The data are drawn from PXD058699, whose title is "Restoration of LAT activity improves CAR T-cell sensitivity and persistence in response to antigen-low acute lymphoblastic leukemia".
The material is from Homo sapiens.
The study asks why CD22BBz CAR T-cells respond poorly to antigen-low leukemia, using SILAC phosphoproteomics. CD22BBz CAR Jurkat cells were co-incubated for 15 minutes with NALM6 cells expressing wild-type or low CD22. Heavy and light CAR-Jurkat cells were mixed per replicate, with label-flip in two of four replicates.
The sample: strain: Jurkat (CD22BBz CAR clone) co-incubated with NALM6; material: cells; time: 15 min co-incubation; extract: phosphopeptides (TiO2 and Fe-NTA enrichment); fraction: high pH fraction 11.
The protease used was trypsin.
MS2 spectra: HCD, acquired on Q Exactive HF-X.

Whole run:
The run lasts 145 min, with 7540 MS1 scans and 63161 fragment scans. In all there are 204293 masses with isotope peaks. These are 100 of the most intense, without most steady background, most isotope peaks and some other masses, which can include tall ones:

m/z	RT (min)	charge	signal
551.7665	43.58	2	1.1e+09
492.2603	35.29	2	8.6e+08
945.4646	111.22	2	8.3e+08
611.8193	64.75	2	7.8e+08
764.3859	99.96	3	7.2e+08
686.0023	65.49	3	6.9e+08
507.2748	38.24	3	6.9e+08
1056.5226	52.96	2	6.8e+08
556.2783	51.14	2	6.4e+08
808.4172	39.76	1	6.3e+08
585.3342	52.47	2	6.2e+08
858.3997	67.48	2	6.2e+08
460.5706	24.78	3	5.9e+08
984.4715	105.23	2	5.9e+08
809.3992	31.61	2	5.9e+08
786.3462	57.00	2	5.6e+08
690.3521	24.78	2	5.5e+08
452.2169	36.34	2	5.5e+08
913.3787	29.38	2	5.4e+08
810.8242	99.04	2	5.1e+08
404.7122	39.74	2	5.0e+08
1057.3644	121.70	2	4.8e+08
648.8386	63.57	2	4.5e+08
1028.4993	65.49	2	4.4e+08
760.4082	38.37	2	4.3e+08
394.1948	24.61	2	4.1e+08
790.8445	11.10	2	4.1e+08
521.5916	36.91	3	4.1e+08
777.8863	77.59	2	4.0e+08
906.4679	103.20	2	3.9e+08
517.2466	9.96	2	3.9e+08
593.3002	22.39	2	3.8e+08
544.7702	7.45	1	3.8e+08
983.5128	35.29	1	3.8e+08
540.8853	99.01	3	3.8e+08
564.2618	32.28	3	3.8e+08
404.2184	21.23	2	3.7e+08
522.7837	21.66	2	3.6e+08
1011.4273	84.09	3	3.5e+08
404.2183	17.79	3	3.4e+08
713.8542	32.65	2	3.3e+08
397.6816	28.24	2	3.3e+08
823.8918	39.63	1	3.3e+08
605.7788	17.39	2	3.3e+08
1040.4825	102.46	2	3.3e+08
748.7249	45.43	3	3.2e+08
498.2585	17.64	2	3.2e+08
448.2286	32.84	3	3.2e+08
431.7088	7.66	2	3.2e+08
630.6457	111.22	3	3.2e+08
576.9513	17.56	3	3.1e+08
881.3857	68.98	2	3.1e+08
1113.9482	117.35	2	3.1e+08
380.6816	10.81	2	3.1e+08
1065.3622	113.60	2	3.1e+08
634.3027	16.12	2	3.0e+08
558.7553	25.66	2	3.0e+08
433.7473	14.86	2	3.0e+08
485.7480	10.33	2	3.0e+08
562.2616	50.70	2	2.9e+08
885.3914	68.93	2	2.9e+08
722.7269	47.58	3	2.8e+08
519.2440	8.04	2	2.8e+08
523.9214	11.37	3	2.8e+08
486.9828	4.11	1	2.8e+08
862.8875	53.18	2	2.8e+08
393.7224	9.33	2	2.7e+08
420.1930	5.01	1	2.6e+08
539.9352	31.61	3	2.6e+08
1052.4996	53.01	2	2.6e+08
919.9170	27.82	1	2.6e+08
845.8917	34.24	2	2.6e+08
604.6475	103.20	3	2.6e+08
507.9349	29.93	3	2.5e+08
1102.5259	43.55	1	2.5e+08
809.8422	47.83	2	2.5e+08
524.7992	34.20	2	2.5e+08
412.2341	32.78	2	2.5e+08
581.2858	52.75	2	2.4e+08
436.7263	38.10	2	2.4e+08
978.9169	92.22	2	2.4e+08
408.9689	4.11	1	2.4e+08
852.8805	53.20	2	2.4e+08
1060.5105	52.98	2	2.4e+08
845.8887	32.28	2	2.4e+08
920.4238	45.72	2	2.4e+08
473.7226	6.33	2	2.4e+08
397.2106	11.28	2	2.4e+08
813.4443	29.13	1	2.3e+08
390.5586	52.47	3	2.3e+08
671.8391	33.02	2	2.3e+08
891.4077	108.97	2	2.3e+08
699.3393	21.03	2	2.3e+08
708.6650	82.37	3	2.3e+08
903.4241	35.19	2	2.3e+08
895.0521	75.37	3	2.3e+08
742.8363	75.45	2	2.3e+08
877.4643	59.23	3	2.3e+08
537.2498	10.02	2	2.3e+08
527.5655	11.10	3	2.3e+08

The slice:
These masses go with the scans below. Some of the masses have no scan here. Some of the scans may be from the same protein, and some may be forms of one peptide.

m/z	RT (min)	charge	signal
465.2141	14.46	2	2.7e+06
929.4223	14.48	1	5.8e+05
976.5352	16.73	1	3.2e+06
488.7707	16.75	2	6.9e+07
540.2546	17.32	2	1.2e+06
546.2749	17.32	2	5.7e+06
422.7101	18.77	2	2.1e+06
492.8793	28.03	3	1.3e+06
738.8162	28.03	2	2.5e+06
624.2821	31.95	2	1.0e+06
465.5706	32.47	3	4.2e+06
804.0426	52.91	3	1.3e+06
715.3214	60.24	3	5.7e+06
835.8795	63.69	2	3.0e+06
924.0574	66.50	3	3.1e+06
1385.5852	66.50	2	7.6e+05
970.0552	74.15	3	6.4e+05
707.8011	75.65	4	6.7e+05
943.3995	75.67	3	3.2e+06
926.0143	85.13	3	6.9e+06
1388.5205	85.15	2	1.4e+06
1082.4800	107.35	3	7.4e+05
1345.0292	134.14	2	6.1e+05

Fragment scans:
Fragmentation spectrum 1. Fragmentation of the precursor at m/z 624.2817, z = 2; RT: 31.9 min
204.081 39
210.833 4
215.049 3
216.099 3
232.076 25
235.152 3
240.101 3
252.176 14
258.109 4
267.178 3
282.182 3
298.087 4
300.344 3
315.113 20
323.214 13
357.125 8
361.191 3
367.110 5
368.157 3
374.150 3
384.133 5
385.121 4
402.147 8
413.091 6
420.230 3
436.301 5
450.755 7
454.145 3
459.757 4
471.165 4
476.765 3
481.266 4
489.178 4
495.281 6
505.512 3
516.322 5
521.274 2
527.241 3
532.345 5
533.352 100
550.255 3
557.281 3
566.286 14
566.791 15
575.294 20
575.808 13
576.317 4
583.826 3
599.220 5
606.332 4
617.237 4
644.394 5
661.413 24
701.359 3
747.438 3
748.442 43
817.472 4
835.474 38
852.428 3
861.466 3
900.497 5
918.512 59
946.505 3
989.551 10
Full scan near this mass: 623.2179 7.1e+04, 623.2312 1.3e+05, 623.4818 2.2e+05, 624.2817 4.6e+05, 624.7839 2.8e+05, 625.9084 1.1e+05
Best candidate: C(+57.02)AT(+79.97)SSQPLAAR(+6.02) (99%)
From: Rap guanine nucleotide exchange factor 1 (RAPGEF1, Q13905)
Peak assignments:
| m/z | ion |
|---|---|
| 252.176 | y2+ |
| 323.214 | y3+ |
| 436.301 | y4+ |
| 533.352 | y5+ |
| 267.178 | y5++ |
| 661.413 | y6+ |
| 748.442 | y7+ |
| 835.474 | y8+ |
| 232.076 | b2+ |
| 413.091 | b3+ |
| 235.152 | y2-NH3+ |
| 516.322 | y5-NH3+ |
| 817.472 | y8-H2O+ |
| 918.512 | y9-H3PO4+ |
| 459.757 | y9-H3PO4++ |
| 989.551 | y10-H3PO4+ |
| 495.281 | y10-H3PO4++ |
| 315.113 | b3-H3PO4+ |
| 402.147 | b4-H3PO4+ |
| 489.178 | b5-H3PO4+ |
| 617.237 | b6-H3PO4+ |
| 204.081 | a2+ |
| 575.294 | parent-H3PO4++ |
| 216.099 | int. SQ |
| 282.182 | int. PLA |

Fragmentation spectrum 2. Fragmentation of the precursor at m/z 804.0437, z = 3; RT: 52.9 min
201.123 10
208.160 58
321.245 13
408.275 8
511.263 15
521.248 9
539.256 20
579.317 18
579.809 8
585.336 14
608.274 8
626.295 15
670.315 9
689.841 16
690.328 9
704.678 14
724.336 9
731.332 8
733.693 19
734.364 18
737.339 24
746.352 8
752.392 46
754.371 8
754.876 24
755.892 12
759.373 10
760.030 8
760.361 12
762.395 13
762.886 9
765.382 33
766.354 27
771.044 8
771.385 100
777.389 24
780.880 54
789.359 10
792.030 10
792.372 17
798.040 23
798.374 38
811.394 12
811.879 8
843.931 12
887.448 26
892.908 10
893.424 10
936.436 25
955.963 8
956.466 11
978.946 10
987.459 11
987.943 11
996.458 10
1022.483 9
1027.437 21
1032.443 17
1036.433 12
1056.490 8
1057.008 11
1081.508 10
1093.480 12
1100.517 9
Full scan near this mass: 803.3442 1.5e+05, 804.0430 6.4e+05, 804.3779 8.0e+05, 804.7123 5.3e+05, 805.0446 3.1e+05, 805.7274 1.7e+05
Best candidate: LSGGSHSYGGESPR(+6.02)LS(+79.97)PC(+57.02)SSIGK(+4.03) (85%); else LSGGSHSYGGES(+79.97)PR(+6.02)LSPC(+57.02)SSIGK(+4.03) (15%)
From: Rap guanine nucleotide exchange factor 1 (RAPGEF1, Q13905)
Peak assignments (first sequence):
| m/z | ion |
|---|---|
| 208.160 | y2+ |
| 321.245 | y3+ |
| 408.275 | y4+ |
| 752.392 | y7+ |
| 689.841 | y12++ |
| 754.371 | y13++ |
| 811.394 | y15++ |
| 892.908 | y16++ |
| 936.436 | y17++ |
| 737.339 | y21+++ |
| 766.354 | y22+++ |
| 201.123 | b2+ |
| 539.256 | b6+ |
| 626.295 | b7+ |
| 789.359 | b8+ |
| 1032.443 | b11+ |
| 762.395 | y15-H3PO4++ |
| 843.931 | y16-H3PO4++ |
| 887.448 | y17-H3PO4++ |
| 955.963 | y18-H3PO4++ |
| 521.248 | b6-H2O+ |
| 608.274 | b7-H2O+ |
| 780.880 | b16-H3PO4++ |
| 996.458 | b20-H3PO4++ |
| 1036.433 | b20-H2O++ |
| 1093.480 | b21-NH3++ |
| 1081.508 | b22-H3PO4++ |
| 511.263 | a6+ |
| 771.385 | parent-H3PO4+++ |
| 798.040 | parent-H2O+++ |
| 798.374 | parent-NH3+++ |
| 956.466 | y18-H3PO4++ iso1 |

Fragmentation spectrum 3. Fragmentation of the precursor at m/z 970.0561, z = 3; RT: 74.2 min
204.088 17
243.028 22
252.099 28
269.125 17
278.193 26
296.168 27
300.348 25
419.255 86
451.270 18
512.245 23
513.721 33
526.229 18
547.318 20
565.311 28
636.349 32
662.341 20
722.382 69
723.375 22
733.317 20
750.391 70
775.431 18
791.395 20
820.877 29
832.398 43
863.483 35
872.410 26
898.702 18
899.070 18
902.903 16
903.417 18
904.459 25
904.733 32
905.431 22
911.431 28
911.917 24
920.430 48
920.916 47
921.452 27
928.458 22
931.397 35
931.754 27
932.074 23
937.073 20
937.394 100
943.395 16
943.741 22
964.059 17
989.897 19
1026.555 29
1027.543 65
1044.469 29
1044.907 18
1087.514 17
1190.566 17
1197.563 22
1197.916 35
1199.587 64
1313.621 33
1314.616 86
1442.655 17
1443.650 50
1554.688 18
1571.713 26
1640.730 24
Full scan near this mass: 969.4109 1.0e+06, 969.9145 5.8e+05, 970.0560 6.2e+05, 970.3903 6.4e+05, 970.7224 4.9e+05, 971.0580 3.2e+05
Best candidate: K(+4.03)GLNGC(+57.02)ES(+79.97)PDADDYFEHS(+79.97)PLSEDR(+6.02) (90%)
From: Isoform MEFA of Myocyte-specific enhancer factor 2A (MEF2A, Q02078-2)
Peak assignments:
| m/z | ion |
|---|---|
| 296.168 | y2+ |
| 512.245 | y4+ |
| 722.382 | y6+ |
| 513.721 | y8++ |
| 733.317 | y11++ |
| 989.897 | y16++ |
| 791.395 | y7-H3PO4+ |
| 928.458 | y8-H3PO4+ |
| 832.398 | b8-H3PO4+ |
| 1044.469 | b10-H3PO4+ |
| 1044.907 | b18-H3PO4++ |
| 937.394 | parent-H3PO4+++ |
| 964.059 | parent-H2O+++ |

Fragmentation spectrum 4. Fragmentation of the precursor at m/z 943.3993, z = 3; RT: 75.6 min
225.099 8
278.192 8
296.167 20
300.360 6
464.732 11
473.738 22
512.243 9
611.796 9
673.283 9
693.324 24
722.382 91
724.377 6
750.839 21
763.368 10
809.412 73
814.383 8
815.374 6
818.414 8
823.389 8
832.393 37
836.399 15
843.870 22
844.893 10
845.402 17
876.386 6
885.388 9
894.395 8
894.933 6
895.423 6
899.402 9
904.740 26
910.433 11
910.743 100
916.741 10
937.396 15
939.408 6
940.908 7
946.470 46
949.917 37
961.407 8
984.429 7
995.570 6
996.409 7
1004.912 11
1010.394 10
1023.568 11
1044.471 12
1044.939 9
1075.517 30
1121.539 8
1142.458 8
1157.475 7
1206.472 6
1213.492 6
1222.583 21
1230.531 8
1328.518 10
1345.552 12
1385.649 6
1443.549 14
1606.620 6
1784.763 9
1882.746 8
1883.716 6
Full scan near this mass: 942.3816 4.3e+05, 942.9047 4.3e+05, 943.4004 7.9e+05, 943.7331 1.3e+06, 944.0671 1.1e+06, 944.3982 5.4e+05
Relative to scan 3, the neutral mass is about 79.97 Da lighter. The peaks in common include that scan's y2+, y4+ and y6+. Moved by the same mass, divided by the ion's charge: scan 3's y8++ to 473.738, y11++ to 693.324, y16++ to 949.917.
Best candidate: K(+4.03)GLNGC(+57.02)ES(+79.97)PDADDYFEHSPLSEDR(+6.02) (99%)
From: Isoform MEFA of Myocyte-specific enhancer factor 2A (MEF2A, Q02078-2)
Peak assignments:
| m/z | ion |
|---|---|
| 296.167 | y2+ |
| 512.243 | y4+ |
| 722.382 | y6+ |
| 809.412 | y7+ |
| 946.470 | y8+ |
| 473.738 | y8++ |
| 1075.517 | y9+ |
| 1222.583 | y10+ |
| 611.796 | y10++ |
| 1385.649 | y11+ |
| 693.324 | y11++ |
| 750.839 | y12++ |
| 843.870 | y14++ |
| 949.917 | y16++ |
| 1206.472 | y20++ |
| 763.368 | b7+ |
| 1142.458 | b10+ |
| 1213.492 | b11+ |
| 1328.518 | b12+ |
| 1443.549 | b13+ |
| 1606.620 | b14+ |
| 1010.394 | b17++ |
| 464.732 | y8-H2O++ |
| 940.908 | y16-H2O++ |
| 984.429 | y17-H3PO4++ |
| 1157.475 | y20-H3PO4++ |
| 832.393 | b8-H3PO4+ |
| 1044.471 | b10-H3PO4+ |
| 1230.531 | b12-H3PO4+ |
| 673.283 | b13-H3PO4++ |
| 1784.763 | b16-H3PO4+ |
| 961.407 | b17-H3PO4++ |
| 1004.912 | b18-H3PO4++ |
| 910.743 | parent-H3PO4+++ |
| 937.396 | parent-H2O+++ |
| 225.099 | int. HS |

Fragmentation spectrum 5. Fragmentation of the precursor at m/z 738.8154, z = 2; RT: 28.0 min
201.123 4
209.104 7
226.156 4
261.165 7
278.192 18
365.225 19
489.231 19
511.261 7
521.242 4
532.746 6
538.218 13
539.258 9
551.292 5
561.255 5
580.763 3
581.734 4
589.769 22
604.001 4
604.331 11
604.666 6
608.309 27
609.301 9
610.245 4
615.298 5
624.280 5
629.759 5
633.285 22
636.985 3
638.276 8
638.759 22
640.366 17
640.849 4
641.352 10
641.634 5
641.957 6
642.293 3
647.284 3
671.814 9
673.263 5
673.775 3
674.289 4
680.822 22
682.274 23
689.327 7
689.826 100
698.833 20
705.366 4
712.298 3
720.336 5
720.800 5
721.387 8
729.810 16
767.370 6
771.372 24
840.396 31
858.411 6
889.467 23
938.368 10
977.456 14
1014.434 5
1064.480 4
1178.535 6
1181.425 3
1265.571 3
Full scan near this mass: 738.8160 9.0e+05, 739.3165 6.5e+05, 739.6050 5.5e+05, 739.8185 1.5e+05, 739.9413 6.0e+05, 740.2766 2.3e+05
Best candidate: LSGGSHS(+79.97)YGGESPR(+6.02) (99%)
From: Rap guanine nucleotide exchange factor 1 (RAPGEF1, Q13905)
Peak assignments:
| m/z | ion |
|---|---|
| 278.192 | y2+ |
| 365.225 | y3+ |
| 551.292 | y5+ |
| 608.309 | y6+ |
| 771.372 | y7+ |
| 938.368 | y8+ |
| 538.218 | y9++ |
| 581.734 | y10++ |
| 610.245 | y11++ |
| 638.759 | y12++ |
| 682.274 | y13++ |
| 201.123 | b2+ |
| 539.258 | b6+ |
| 261.165 | y2-NH3+ |
| 840.396 | y8-H3PO4+ |
| 977.456 | y9-H3PO4+ |
| 489.231 | y9-H3PO4++ |
| 1064.480 | y10-H3PO4+ |
| 532.746 | y10-H3PO4++ |
| 561.255 | y11-H3PO4++ |
| 1178.535 | y12-H3PO4+ |
| 589.769 | y12-H3PO4++ |
| 1265.571 | y13-H3PO4+ |
| 633.285 | y13-H3PO4++ |
| 673.263 | y13-H2O++ |
| 521.242 | b6-H2O+ |
| 1014.434 | b11-H3PO4+ |
| 1181.425 | b12-H2O+ |
| 511.261 | a6+ |
| 689.826 | parent-H3PO4++ |
| 729.810 | parent-H2O++ |

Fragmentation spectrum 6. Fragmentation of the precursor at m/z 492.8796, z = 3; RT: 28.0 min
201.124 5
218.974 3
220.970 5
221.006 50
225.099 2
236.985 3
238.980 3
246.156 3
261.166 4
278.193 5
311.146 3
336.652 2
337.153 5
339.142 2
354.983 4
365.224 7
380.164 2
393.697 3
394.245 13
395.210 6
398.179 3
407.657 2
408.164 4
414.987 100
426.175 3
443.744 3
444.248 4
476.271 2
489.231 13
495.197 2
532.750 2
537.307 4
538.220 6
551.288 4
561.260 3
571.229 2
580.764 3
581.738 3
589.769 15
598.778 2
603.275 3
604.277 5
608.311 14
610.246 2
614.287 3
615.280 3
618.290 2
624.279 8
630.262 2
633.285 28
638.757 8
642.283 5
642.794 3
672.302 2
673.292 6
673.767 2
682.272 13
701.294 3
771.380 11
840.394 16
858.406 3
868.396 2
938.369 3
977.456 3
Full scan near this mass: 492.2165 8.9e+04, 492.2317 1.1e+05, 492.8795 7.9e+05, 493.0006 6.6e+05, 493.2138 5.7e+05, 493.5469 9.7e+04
Same neutral mass as scan 5, in a different charge state and at about the same time. Shared peaks include that scan's y6+, y7+, y8+, y9++, y10++, y11++, y12++ and y13++.
Best candidate: LSGGSHS(+79.97)YGGESPR(+6.02) (99%)
From: Rap guanine nucleotide exchange factor 1 (RAPGEF1, Q13905)
Peak assignments:
| m/z | ion |
|---|---|
| 278.193 | y2+ |
| 365.224 | y3+ |
| 551.288 | y5+ |
| 608.311 | y6+ |
| 771.380 | y7+ |
| 938.369 | y8+ |
| 538.220 | y9++ |
| 581.738 | y10++ |
| 610.246 | y11++ |
| 638.757 | y12++ |
| 426.175 | y12+++ |
| 682.272 | y13++ |
| 201.124 | b2+ |
| 261.166 | y2-NH3+ |
| 840.394 | y8-H3PO4+ |
| 977.456 | y9-H3PO4+ |
| 489.231 | y9-H3PO4++ |
| 532.750 | y10-H3PO4++ |
| 561.260 | y11-H3PO4++ |
| 589.769 | y12-H3PO4++ |
| 633.285 | y13-H3PO4++ |
| 339.142 | int. GGSH |

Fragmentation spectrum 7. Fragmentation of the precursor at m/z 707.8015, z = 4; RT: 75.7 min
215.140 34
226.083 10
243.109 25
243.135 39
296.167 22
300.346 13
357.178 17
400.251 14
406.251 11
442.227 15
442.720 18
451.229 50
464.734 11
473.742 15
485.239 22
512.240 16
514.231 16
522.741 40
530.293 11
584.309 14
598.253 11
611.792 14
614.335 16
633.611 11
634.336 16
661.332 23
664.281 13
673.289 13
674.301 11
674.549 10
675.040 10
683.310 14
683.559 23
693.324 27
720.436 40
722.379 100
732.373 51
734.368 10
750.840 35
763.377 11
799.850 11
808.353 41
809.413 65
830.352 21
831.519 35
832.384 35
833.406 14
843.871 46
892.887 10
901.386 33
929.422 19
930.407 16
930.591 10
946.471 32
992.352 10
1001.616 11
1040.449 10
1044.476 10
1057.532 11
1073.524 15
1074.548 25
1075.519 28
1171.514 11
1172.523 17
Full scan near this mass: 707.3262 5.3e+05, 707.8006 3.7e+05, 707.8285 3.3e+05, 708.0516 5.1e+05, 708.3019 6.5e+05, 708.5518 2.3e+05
The same neutral mass as scan 4, at another charge and at about the same time. Shared peaks include that scan's y7+, y8+, y8++, y9+, y10++, y11++, y12++ and y14++.
Best candidate: K(+4.03)GLNGC(+57.02)ES(+79.97)PDADDYFEHSPLSEDR(+6.02) (99%)
From: Isoform MEFA of Myocyte-specific enhancer factor 2A (MEF2A, Q02078-2)
Peak assignments:
| m/z | ion |
|---|---|
| 296.167 | y2+ |
| 512.240 | y4+ |
| 722.379 | y6+ |
| 809.413 | y7+ |
| 946.471 | y8+ |
| 473.742 | y8++ |
| 1075.519 | y9+ |
| 611.792 | y10++ |
| 693.324 | y11++ |
| 750.840 | y12++ |
| 808.353 | y13++ |
| 843.871 | y14++ |
| 901.386 | y15++ |
| 633.611 | y16+++ |
| 634.336 | b6+ |
| 763.377 | b7+ |
| 464.734 | y8-H2O++ |
| 400.251 | b4-NH3+ |
| 1044.476 | b10-H3PO4+ |
| 522.741 | b10-H3PO4++ |
| 673.289 | b13-H3PO4++ |
| 683.310 | parent-H3PO4++++ |
| 683.559 | parent-H3PO4++++ iso1 |

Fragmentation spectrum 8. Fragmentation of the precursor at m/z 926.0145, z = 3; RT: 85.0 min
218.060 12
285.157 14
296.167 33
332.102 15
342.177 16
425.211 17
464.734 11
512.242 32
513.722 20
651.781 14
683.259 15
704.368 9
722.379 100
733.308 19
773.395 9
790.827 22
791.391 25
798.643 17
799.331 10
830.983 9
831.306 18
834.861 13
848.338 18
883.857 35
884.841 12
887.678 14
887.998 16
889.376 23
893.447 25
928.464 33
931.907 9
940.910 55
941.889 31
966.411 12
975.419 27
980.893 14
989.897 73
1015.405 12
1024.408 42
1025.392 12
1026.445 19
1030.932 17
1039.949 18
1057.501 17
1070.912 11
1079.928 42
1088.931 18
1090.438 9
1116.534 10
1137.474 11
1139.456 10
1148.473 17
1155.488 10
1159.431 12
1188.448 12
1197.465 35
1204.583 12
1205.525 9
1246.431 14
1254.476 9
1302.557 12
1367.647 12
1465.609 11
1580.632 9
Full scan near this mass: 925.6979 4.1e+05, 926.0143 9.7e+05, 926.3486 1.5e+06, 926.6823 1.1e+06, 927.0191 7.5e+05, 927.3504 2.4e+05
Against scan 4, the neutral mass is about 52.15 Da lighter. The peaks in common include scan 4's y2+, y4+ and y6+.
Best candidate: GLNGC(+57.02)ES(+79.97)PDADDYFEHS(+79.97)PLSEDR(+6.02) (99%)
From: Isoform MEFA of Myocyte-specific enhancer factor 2A (MEF2A, Q02078-2)
Peak assignments:
| m/z | ion |
|---|---|
| 296.167 | y2+ |
| 425.211 | y3+ |
| 512.242 | y4+ |
| 722.379 | y6+ |
| 889.376 | y7+ |
| 1026.445 | y8+ |
| 513.722 | y8++ |
| 1155.488 | y9+ |
| 1302.557 | y10+ |
| 651.781 | y10++ |
| 1465.609 | y11+ |
| 733.308 | y11++ |
| 1580.632 | y12+ |
| 790.827 | y12++ |
| 848.338 | y13++ |
| 883.857 | y14++ |
| 989.897 | y16++ |
| 1246.431 | y20++ |
| 285.157 | b3+ |
| 342.177 | b4+ |
| 704.368 | y6-H2O+ |
| 791.391 | y7-H3PO4+ |
| 928.464 | y8-H3PO4+ |
| 464.734 | y8-H3PO4++ |
| 1057.501 | y9-H3PO4+ |
| 1137.474 | y9-H2O+ |
| 1204.583 | y10-H3PO4+ |
| 1367.647 | y11-H3PO4+ |
| 834.861 | y14-H3PO4++ |
| 940.910 | y16-H3PO4++ |
| 980.893 | y16-H2O++ |
| 1024.408 | y17-H3PO4++ |
| 1088.931 | y18-H3PO4++ |
| 1197.465 | y20-H3PO4++ |
| 1254.476 | y21-H3PO4++ |
| 218.060 | int. GC(+57.02) |
| 332.102 | int. NGC(+57.02) |

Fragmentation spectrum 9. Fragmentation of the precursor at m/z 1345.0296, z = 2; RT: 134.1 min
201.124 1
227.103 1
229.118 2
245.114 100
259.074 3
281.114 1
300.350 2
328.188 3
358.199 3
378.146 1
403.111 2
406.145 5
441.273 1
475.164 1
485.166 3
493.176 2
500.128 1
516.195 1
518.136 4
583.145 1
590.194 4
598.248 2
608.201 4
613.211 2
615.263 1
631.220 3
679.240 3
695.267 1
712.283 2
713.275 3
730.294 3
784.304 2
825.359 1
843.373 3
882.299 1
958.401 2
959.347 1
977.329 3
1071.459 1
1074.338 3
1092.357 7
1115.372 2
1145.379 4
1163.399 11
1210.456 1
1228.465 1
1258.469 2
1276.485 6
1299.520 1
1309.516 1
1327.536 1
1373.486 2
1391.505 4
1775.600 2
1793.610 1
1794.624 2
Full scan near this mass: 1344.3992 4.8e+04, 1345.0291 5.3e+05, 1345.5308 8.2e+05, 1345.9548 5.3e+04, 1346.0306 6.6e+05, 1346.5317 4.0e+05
Best candidate: (-17.03)-QM(+15.99)FSDAGS(+79.97)GDDALDGDDDLVIDIPE (99%)
From: INO80 complex subunit E (INO80E, Q8NBZ0)
Peak assignments:
| m/z | ion |
|---|---|
| 245.114 | y2+ |
| 358.199 | y3+ |
| 259.074 | b2+ |
| 406.145 | b3+ |
| 493.176 | b4+ |
| 608.201 | b5+ |
| 679.240 | b6+ |
| 227.103 | y2-H2O+ |
| 475.164 | b4-H2O+ |
| 590.194 | b5-H2O+ |
| 977.329 | b10-H3PO4+ |
| 1092.357 | b11-H3PO4+ |
| 1163.399 | b12-H3PO4+ |
| 1276.485 | b13-H3PO4+ |
| 1391.505 | b14-H3PO4+ |
| 1793.610 | b18-H3PO4+ |
| 378.146 | a3+ |
| 201.124 | int. LD-CO |
| 229.118 | int. LD |
| 328.188 | int. DLV |
| 403.111 | int. DGDD |
| 441.273 | int. DLVI |
| 1794.624 | b18-H3PO4+ iso1 |

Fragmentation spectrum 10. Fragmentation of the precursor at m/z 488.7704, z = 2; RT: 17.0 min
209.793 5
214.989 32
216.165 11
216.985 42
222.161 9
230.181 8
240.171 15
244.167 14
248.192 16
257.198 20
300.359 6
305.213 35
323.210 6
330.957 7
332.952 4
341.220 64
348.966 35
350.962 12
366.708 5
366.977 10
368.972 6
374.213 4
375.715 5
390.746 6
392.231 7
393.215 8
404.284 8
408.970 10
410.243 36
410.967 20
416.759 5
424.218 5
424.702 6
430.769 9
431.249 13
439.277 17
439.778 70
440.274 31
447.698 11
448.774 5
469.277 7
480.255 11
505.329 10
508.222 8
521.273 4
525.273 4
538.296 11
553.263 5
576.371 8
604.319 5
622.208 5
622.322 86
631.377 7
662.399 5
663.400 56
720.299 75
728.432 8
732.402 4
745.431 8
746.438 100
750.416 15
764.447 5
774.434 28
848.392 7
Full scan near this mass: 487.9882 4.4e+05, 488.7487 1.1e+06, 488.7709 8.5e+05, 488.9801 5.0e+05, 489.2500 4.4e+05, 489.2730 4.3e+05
Best candidate: K(+4.03)T(+79.97)SATVGPK(+4.03) (98%)
From: Histone H2AX (H2AX, P16104)
Peak assignments:
| m/z | ion |
|---|---|
| 248.192 | y2+ |
| 305.213 | y3+ |
| 404.284 | y4+ |
| 505.329 | y5+ |
| 576.371 | y6+ |
| 663.400 | y7+ |
| 230.181 | y2-H2O+ |
| 244.167 | y5-H2O++ |
| 746.438 | y8-H3PO4+ |
| 216.165 | b2-H3PO4+ |
| 631.377 | b7-H3PO4+ |
| 728.432 | b8-H3PO4+ |
| 439.778 | parent-H3PO4++ |
| 480.255 | parent-NH3++ |

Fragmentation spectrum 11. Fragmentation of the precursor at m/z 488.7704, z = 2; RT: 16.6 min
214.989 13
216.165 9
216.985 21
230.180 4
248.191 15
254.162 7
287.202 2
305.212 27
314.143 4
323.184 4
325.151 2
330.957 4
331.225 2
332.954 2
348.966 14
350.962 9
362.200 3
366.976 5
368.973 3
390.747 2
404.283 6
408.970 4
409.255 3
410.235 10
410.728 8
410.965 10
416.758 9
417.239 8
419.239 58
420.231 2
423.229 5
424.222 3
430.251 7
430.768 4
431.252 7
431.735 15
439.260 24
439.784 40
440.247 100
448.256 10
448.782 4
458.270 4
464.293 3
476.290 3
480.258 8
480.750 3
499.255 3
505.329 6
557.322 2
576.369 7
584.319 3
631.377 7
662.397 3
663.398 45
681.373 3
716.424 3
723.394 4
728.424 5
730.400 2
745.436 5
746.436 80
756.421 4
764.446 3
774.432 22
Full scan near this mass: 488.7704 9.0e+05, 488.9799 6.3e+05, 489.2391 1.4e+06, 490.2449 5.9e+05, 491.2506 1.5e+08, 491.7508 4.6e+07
Same precursor as scan 10 and at about the same time. Recurring here: that scan's y2+, y3+, y4+, y5+, y6+ and y7+.
Best candidate: K(+4.03)T(+79.97)SATVGPK(+4.03) (99%)
From: Histone H2AX (H2AX, P16104)
Peak assignments:
| m/z | ion |
|---|---|
| 248.191 | y2+ |
| 305.212 | y3+ |
| 404.283 | y4+ |
| 505.329 | y5+ |
| 576.369 | y6+ |
| 663.398 | y7+ |
| 314.143 | b2+ |
| 230.180 | y2-H2O+ |
| 287.202 | y3-H2O+ |
| 746.436 | y8-H3PO4+ |
| 216.165 | b2-H3PO4+ |
| 631.377 | b7-H3PO4+ |
| 728.424 | b8-H3PO4+ |
| 439.784 | parent-H3PO4++ |
| 480.258 | parent-NH3++ |

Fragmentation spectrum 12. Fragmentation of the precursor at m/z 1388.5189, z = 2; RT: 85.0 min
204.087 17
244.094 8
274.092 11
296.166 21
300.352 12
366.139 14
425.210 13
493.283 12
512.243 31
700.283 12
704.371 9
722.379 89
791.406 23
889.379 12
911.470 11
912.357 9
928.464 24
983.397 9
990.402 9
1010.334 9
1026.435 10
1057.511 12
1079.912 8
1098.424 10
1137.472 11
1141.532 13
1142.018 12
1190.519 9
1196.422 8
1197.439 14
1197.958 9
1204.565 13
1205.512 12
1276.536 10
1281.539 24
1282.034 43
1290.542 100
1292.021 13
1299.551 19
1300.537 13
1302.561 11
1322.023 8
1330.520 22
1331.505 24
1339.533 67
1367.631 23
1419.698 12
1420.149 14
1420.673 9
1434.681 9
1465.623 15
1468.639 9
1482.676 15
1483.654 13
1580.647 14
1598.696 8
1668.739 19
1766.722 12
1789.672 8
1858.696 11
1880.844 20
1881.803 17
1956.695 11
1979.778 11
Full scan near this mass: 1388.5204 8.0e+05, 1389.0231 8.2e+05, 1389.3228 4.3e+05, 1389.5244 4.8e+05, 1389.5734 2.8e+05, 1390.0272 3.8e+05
Same neutral mass as scan 8, at another charge and at about the same time. The peaks in common include that scan's y3+, y4+, y6+, y7+, y8+, y10+, y11+ and y12+.
Best candidate: GLNGC(+57.02)ES(+79.97)PDADDYFEHS(+79.97)PLSEDR(+6.02) (99%)
From: Isoform MEFA of Myocyte-specific enhancer factor 2A (MEF2A, Q02078-2)
Peak assignments:
| m/z | ion |
|---|---|
| 296.166 | y2+ |
| 425.210 | y3+ |
| 512.243 | y4+ |
| 722.379 | y6+ |
| 889.379 | y7+ |
| 1026.435 | y8+ |
| 1302.561 | y10+ |
| 1465.623 | y11+ |
| 1580.647 | y12+ |
| 1766.722 | y14+ |
| 1010.334 | b9+ |
| 1196.422 | b11+ |
| 704.371 | y6-H2O+ |
| 791.406 | y7-H3PO4+ |
| 928.464 | y8-H3PO4+ |
| 1057.511 | y9-H3PO4+ |
| 1137.472 | y9-H2O+ |
| 1204.565 | y10-H3PO4+ |
| 1367.631 | y11-H3PO4+ |
| 1482.676 | y12-H3PO4+ |
| 1668.739 | y14-H3PO4+ |
| 1880.844 | y16-H3PO4+ |
| 1197.439 | y20-H3PO4++ |
| 700.283 | b7-H3PO4+ |
| 912.357 | b9-H3PO4+ |
| 983.397 | b10-H3PO4+ |
| 1098.424 | b11-H3PO4+ |
| 1789.672 | b16-H3PO4+ |
| 1956.695 | b17-H3PO4+ |
| 1339.533 | parent-H3PO4++ |

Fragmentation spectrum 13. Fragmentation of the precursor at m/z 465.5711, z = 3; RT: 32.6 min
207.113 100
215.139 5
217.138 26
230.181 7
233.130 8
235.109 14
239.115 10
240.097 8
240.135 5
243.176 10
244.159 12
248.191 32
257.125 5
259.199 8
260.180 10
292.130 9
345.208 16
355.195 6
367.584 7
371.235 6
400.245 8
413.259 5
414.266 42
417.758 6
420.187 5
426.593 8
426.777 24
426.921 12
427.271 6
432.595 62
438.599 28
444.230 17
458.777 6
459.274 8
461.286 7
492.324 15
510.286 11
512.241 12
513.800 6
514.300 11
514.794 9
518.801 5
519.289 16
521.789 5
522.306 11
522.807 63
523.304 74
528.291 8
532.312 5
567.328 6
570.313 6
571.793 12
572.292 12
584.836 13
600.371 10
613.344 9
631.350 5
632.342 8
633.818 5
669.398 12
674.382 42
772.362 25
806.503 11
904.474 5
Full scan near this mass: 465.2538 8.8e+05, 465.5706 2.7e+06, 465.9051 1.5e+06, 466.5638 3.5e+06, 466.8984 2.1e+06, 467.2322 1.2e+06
Best candidate: no peptide assigned

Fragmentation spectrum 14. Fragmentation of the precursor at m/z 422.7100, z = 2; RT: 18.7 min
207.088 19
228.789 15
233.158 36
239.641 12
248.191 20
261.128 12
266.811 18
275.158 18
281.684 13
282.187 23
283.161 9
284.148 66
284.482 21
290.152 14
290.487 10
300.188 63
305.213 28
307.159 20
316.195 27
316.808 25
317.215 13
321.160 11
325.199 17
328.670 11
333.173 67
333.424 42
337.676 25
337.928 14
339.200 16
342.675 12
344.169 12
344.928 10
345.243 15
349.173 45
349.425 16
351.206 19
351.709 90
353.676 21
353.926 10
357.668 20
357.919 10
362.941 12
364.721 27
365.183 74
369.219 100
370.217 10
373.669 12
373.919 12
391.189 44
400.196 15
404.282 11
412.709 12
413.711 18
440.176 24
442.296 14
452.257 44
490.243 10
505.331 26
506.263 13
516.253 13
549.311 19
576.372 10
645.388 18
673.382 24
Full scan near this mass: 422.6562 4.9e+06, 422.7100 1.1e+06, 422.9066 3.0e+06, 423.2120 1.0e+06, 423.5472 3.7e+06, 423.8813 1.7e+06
Against scan 10, this peptide measures about 132.12 Da lighter. Recurring here: that scan's y2+, y3+, y4+, y5+ and y6+.
Best candidate: TS(+79.97)ATVGPK(+4.03) (55%); else T(+79.97)SATVGPK(+4.03) (25%)
From: Histone H2AX (H2AX, P16104), if the peptide is right
Peak assignments (first sequence):
| m/z | ion |
|---|---|
| 248.191 | y2+ |
| 305.213 | y3+ |
| 404.282 | y4+ |
| 505.331 | y5+ |
| 576.372 | y6+ |
| 645.388 | y7-H3PO4+ |

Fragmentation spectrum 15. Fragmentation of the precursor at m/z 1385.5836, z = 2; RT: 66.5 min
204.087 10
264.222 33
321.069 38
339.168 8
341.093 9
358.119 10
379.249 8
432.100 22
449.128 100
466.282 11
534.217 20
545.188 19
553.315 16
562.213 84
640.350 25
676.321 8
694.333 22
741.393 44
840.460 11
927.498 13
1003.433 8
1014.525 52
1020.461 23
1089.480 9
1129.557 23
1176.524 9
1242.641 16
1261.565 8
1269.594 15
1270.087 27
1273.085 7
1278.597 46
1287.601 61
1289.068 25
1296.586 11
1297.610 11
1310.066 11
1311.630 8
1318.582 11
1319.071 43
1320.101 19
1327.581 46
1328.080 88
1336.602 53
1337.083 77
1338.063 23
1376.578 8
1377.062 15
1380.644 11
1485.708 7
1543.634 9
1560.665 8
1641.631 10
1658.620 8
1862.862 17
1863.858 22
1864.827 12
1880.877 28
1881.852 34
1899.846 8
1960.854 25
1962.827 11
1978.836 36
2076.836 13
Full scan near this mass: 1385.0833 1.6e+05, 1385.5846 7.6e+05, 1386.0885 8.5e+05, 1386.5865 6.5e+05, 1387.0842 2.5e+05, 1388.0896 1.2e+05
Best candidate: C(+57.02)C(+57.02)QLK(+4.03)PGGDS(+79.97)SSS(+79.97)LDSSVTSSSDIK(+4.03) (35%); else C(+57.02)C(+57.02)QLK(+4.03)PGGDS(+79.97)SS(+79.97)SLDSSVTSSSDIK(+4.03) (20%); else C(+57.02)C(+57.02)QLK(+4.03)PGGDS(+79.97)S(+79.97)SSLDSSVTSSSDIK(+4.03) (15%); else C(+57.02)C(+57.02)QLK(+4.03)PGGDSS(+79.97)SS(+79.97)LDSSVTSSSDIK(+4.03) (10%)
From: Folliculin-interacting protein 1 (FNIP1, Q8TF40), if the peptide is right
Peak assignments (first sequence):
| m/z | ion |
|---|---|
| 264.222 | y2+ |
| 379.249 | y3+ |
| 466.282 | y4+ |
| 553.315 | y5+ |
| 640.350 | y6+ |
| 741.393 | y7+ |
| 840.460 | y8+ |
| 927.498 | y9+ |
| 1014.525 | y10+ |
| 1129.557 | y11+ |
| 1242.641 | y12+ |
| 2076.836 | y20+ |
| 321.069 | b2+ |
| 449.128 | b3+ |
| 562.213 | b4+ |
| 694.333 | b5+ |
| 1020.461 | b9+ |
| 1485.708 | y15-H3PO4+ |
| 1978.836 | y20-H3PO4+ |
| 432.100 | b3-NH3+ |
| 545.188 | b4-NH3+ |
| 676.321 | b5-H2O+ |
| 1003.433 | b9-NH3+ |
| 1089.480 | b10-H3PO4+ |
| 1176.524 | b11-H3PO4+ |
| 1543.634 | b14-H3PO4+ |
| 534.217 | a4+ |
| 1336.602 | parent-H3PO4++ |
| 1376.578 | parent-H2O++ |
| 1377.062 | parent-NH3++ |

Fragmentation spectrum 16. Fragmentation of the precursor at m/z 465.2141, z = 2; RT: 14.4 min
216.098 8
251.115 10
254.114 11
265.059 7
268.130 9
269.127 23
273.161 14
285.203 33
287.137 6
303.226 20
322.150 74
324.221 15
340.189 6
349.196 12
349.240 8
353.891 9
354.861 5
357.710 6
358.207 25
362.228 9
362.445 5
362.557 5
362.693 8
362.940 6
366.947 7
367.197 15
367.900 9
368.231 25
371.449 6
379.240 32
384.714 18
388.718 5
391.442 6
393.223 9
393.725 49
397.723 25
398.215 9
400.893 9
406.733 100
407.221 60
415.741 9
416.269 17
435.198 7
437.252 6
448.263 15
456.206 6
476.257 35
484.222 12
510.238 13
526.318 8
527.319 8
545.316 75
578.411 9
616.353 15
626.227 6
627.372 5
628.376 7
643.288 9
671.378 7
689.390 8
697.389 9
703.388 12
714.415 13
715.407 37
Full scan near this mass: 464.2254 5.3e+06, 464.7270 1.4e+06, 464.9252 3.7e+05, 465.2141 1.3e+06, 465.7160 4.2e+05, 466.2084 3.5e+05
Best candidate: QSAPS(+79.97)PTR(+6.02) (98%)
From: Rap guanine nucleotide exchange factor 1 (RAPGEF1, Q13905)
Peak assignments:
| m/z | ion |
|---|---|
| 379.240 | y3+ |
| 643.288 | y5+ |
| 322.150 | y5++ |
| 216.098 | b2+ |
| 287.137 | b3+ |
| 448.263 | y4-H3PO4+ |
| 545.316 | y5-H3PO4+ |
| 273.161 | y5-H3PO4++ |
| 616.353 | y6-H3PO4+ |
| 703.388 | y7-H3PO4+ |
| 269.127 | b3-H2O+ |
| 456.206 | parent-H2O++ |

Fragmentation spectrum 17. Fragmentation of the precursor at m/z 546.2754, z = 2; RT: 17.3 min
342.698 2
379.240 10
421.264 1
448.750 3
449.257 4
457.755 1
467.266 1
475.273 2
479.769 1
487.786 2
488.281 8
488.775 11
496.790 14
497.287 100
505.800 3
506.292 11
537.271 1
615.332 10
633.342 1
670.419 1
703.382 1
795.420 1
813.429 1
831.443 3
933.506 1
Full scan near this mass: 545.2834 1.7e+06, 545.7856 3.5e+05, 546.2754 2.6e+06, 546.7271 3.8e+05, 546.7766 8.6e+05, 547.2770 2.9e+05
Best candidate: R(+6.02)QSAPS(+79.97)PTR(+6.02) (95%); else R(+6.02)QSAPSPT(+79.97)R(+6.02) (5%)
From: Rap guanine nucleotide exchange factor 1 (RAPGEF1, Q13905)
Peak assignments (first sequence):
| m/z | ion |
|---|---|
| 379.240 | y3+ |
| 449.257 | b4+ |
| 703.382 | y7-H3PO4+ |
| 831.443 | y8-H3PO4+ |
| 615.332 | b6-H3PO4+ |
| 813.429 | b8-H3PO4+ |
| 421.264 | a4+ |
| 497.287 | parent-H3PO4++ |
| 537.271 | parent-H2O++ |

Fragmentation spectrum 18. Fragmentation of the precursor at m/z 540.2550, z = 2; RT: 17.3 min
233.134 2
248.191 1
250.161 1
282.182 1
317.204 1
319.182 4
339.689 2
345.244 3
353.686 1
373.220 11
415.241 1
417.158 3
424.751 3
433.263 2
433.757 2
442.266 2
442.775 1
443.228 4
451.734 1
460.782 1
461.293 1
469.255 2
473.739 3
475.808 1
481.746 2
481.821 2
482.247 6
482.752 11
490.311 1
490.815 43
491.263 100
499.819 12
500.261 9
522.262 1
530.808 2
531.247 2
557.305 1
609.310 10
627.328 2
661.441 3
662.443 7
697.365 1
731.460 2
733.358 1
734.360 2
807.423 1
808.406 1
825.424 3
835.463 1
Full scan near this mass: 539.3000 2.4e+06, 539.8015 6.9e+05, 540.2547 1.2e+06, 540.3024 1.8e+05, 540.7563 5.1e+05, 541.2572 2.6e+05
Best candidate: RQSAPS(+79.97)PTR (55%); else RQS(+79.97)APSPTR (45%)
From: Rap guanine nucleotide exchange factor 1 (RAPGEF1, Q13905)
Peak assignments (first sequence):
| m/z | ion |
|---|---|
| 373.220 | y3+ |
| 443.228 | b4+ |
| 697.365 | y7-H3PO4+ |
| 825.424 | y8-H3PO4+ |
| 609.310 | b6-H3PO4+ |
| 353.686 | b7-H3PO4++ |
| 807.423 | b8-H3PO4+ |
| 415.241 | a4+ |
| 491.263 | parent-H3PO4++ |
| 531.247 | parent-H2O++ |

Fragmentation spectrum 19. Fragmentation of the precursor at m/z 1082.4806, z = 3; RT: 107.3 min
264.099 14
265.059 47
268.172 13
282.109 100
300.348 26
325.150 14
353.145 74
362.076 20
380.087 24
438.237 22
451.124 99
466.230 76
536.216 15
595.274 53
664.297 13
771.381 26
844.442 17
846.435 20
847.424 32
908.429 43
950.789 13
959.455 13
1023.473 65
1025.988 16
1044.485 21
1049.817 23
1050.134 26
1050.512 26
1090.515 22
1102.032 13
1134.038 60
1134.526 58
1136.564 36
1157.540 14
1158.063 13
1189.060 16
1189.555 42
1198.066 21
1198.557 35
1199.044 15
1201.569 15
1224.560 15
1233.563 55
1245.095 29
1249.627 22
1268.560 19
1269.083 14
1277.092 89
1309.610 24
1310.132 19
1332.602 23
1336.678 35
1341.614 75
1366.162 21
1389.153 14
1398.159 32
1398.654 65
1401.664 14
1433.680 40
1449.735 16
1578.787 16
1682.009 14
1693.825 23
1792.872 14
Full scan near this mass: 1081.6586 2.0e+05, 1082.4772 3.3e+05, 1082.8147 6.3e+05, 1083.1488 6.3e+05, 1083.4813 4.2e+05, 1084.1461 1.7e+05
Best candidate: S(+79.97)PDALESAQSEEEVDELSLIDHNEIM(+15.99)SR(+6.02) (99%)
From: Rap guanine nucleotide exchange factor 1 (RAPGEF1, Q13905)
Peak assignments:
| m/z | ion |
|---|---|
| 268.172 | y2+ |
| 771.381 | y6+ |
| 908.429 | y7+ |
| 1023.473 | y8+ |
| 1136.564 | y9+ |
| 1249.627 | y10+ |
| 1336.678 | y11+ |
| 1449.735 | y12+ |
| 1578.787 | y13+ |
| 1693.825 | y14+ |
| 847.424 | y14++ |
| 1792.872 | y15+ |
| 1025.988 | y17++ |
| 1090.515 | y18++ |
| 1134.038 | y19++ |
| 1198.066 | y20++ |
| 1233.563 | y21++ |
| 1277.092 | y22++ |
| 1341.614 | y23++ |
| 1398.159 | y24++ |
| 1433.680 | y25++ |
| 265.059 | b2+ |
| 380.087 | b3+ |
| 451.124 | b4+ |
| 844.442 | y7-CH4SO+ |
| 1102.032 | y19-CH4SO++ |
| 1189.555 | y20-NH3++ |
| 1224.560 | y21-H2O++ |
| 1245.095 | y22-CH4SO++ |
| 1268.560 | y22-NH3++ |
| 1309.610 | y23-CH4SO++ |
| 1332.602 | y23-H2O++ |
| 1366.162 | y24-CH4SO++ |
| 1389.153 | y24-H2O++ |
| 282.109 | b3-H3PO4+ |
| 362.076 | b3-H2O+ |
| 353.145 | b4-H3PO4+ |
| 466.230 | b5-H3PO4+ |
| 595.274 | b6-H3PO4+ |
| 1189.060 | b22-H3PO4++ |
| 1049.817 | parent-H3PO4+++ |
| 1398.654 | y24++ iso1 |

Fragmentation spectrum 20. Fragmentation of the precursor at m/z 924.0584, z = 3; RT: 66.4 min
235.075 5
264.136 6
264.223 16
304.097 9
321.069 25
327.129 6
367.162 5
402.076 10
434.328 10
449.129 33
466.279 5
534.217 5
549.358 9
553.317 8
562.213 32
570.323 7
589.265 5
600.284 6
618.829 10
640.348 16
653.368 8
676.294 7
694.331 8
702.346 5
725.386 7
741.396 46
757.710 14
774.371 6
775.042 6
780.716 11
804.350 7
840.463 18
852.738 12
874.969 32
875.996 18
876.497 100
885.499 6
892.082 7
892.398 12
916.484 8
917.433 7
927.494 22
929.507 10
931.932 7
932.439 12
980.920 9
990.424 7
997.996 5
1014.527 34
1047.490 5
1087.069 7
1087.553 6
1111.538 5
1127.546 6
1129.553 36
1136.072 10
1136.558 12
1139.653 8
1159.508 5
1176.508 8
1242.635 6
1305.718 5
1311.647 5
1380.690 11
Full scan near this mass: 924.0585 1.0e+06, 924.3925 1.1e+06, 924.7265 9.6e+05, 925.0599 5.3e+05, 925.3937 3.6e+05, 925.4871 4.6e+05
Best candidate: C(+57.02)C(+57.02)QLK(+4.03)PGGDS(+79.97)SSS(+79.97)LDSSVTSSSDIK(+4.03) (30%); else C(+57.02)C(+57.02)QLK(+4.03)PGGDS(+79.97)SS(+79.97)SLDSSVTSSSDIK(+4.03) (25%); else C(+57.02)C(+57.02)QLK(+4.03)PGGDSS(+79.97)SS(+79.97)LDSSVTSSSDIK(+4.03) (15%); else C(+57.02)C(+57.02)QLK(+4.03)PGGDSS(+79.97)S(+79.97)SLDSSVTSSSDIK(+4.03) (15%)
From: Folliculin-interacting protein 1 (FNIP1, Q8TF40)
Peak assignments (first sequence):
| m/z | ion |
|---|---|
| 264.223 | y2+ |
| 466.279 | y4+ |
| 553.317 | y5+ |
| 640.348 | y6+ |
| 741.396 | y7+ |
| 840.463 | y8+ |
| 927.494 | y9+ |
| 1014.527 | y10+ |
| 1129.553 | y11+ |
| 1242.635 | y12+ |
| 321.069 | b2+ |
| 449.129 | b3+ |
| 562.213 | b4+ |
| 694.331 | b5+ |
| 1111.538 | y11-H2O+ |
| 1176.508 | b11-H3PO4+ |
| 534.217 | a4+ |
| 327.129 | int. PGGD |

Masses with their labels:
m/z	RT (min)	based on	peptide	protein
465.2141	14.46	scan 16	QSAPS(+79.97)PTR(+6.02)	RAPGEF1
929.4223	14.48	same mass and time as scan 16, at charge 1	QSAPS(+79.97)PTR(+6.02)	RAPGEF1
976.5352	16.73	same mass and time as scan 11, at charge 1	K(+4.03)T(+79.97)SATVGPK(+4.03)	H2AX
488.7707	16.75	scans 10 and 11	K(+4.03)T(+79.97)SATVGPK(+4.03)	H2AX
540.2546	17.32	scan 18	RQSAPS(+79.97)PTR (site uncertain)	RAPGEF1
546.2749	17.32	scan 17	R(+6.02)QSAPS(+79.97)PTR(+6.02) (site uncertain)	RAPGEF1
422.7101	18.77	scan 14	TS(+79.97)ATVGPK(+4.03) (uncertain)	H2AX, if the peptide is right
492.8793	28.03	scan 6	LSGGSHS(+79.97)YGGESPR(+6.02)	RAPGEF1
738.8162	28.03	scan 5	LSGGSHS(+79.97)YGGESPR(+6.02)	RAPGEF1
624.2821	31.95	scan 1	C(+57.02)AT(+79.97)SSQPLAAR(+6.02)	RAPGEF1
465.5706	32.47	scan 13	unlabelled	-
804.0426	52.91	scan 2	LSGGSHSYGGESPR(+6.02)LS(+79.97)PC(+57.02)SSIGK(+4.03) (site uncertain)	RAPGEF1
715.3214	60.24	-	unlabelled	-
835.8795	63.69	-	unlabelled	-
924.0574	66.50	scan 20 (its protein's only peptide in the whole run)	C(+57.02)C(+57.02)QLK(+4.03)PGGDS(+79.97)SSS(+79.97)LDSSVTSSSDIK(+4.03) (site uncertain)	FNIP1 (rests on one peptide)
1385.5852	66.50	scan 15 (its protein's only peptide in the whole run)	C(+57.02)C(+57.02)QLK(+4.03)PGGDS(+79.97)SSS(+79.97)LDSSVTSSSDIK(+4.03) (only a guess)	FNIP1, if the peptide is right (rests on one peptide)
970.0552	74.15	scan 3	K(+4.03)GLNGC(+57.02)ES(+79.97)PDADDYFEHS(+79.97)PLSEDR(+6.02)	MEF2A
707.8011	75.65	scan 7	K(+4.03)GLNGC(+57.02)ES(+79.97)PDADDYFEHSPLSEDR(+6.02)	MEF2A
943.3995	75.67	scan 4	K(+4.03)GLNGC(+57.02)ES(+79.97)PDADDYFEHSPLSEDR(+6.02)	MEF2A
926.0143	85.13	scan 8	GLNGC(+57.02)ES(+79.97)PDADDYFEHS(+79.97)PLSEDR(+6.02)	MEF2A
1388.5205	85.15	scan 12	GLNGC(+57.02)ES(+79.97)PDADDYFEHS(+79.97)PLSEDR(+6.02)	MEF2A
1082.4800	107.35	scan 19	S(+79.97)PDALESAQSEEEVDELSLIDHNEIM(+15.99)SR(+6.02)	RAPGEF1
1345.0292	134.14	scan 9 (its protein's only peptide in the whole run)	(-17.03)-QM(+15.99)FSDAGS(+79.97)GDDALDGDDDLVIDIPE	INO80E (rests on one peptide)

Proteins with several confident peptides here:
- Scans 1, 2, 5, 6, 16, 17, 18 and 19: 6 peptides of Rap guanine nucleotide exchange factor 1 (RAPGEF1, Q13905). These scans cover residues 291-299, 334-356, 652-679 and 817-827 of its 1077 residues.
- Scans 3, 4, 7, 8 and 12: 2 peptides of Isoform MEFA of Myocyte-specific enhancer factor 2A (MEF2A, Q02078-2). These scans cover residues 91-114 of its 505 residues.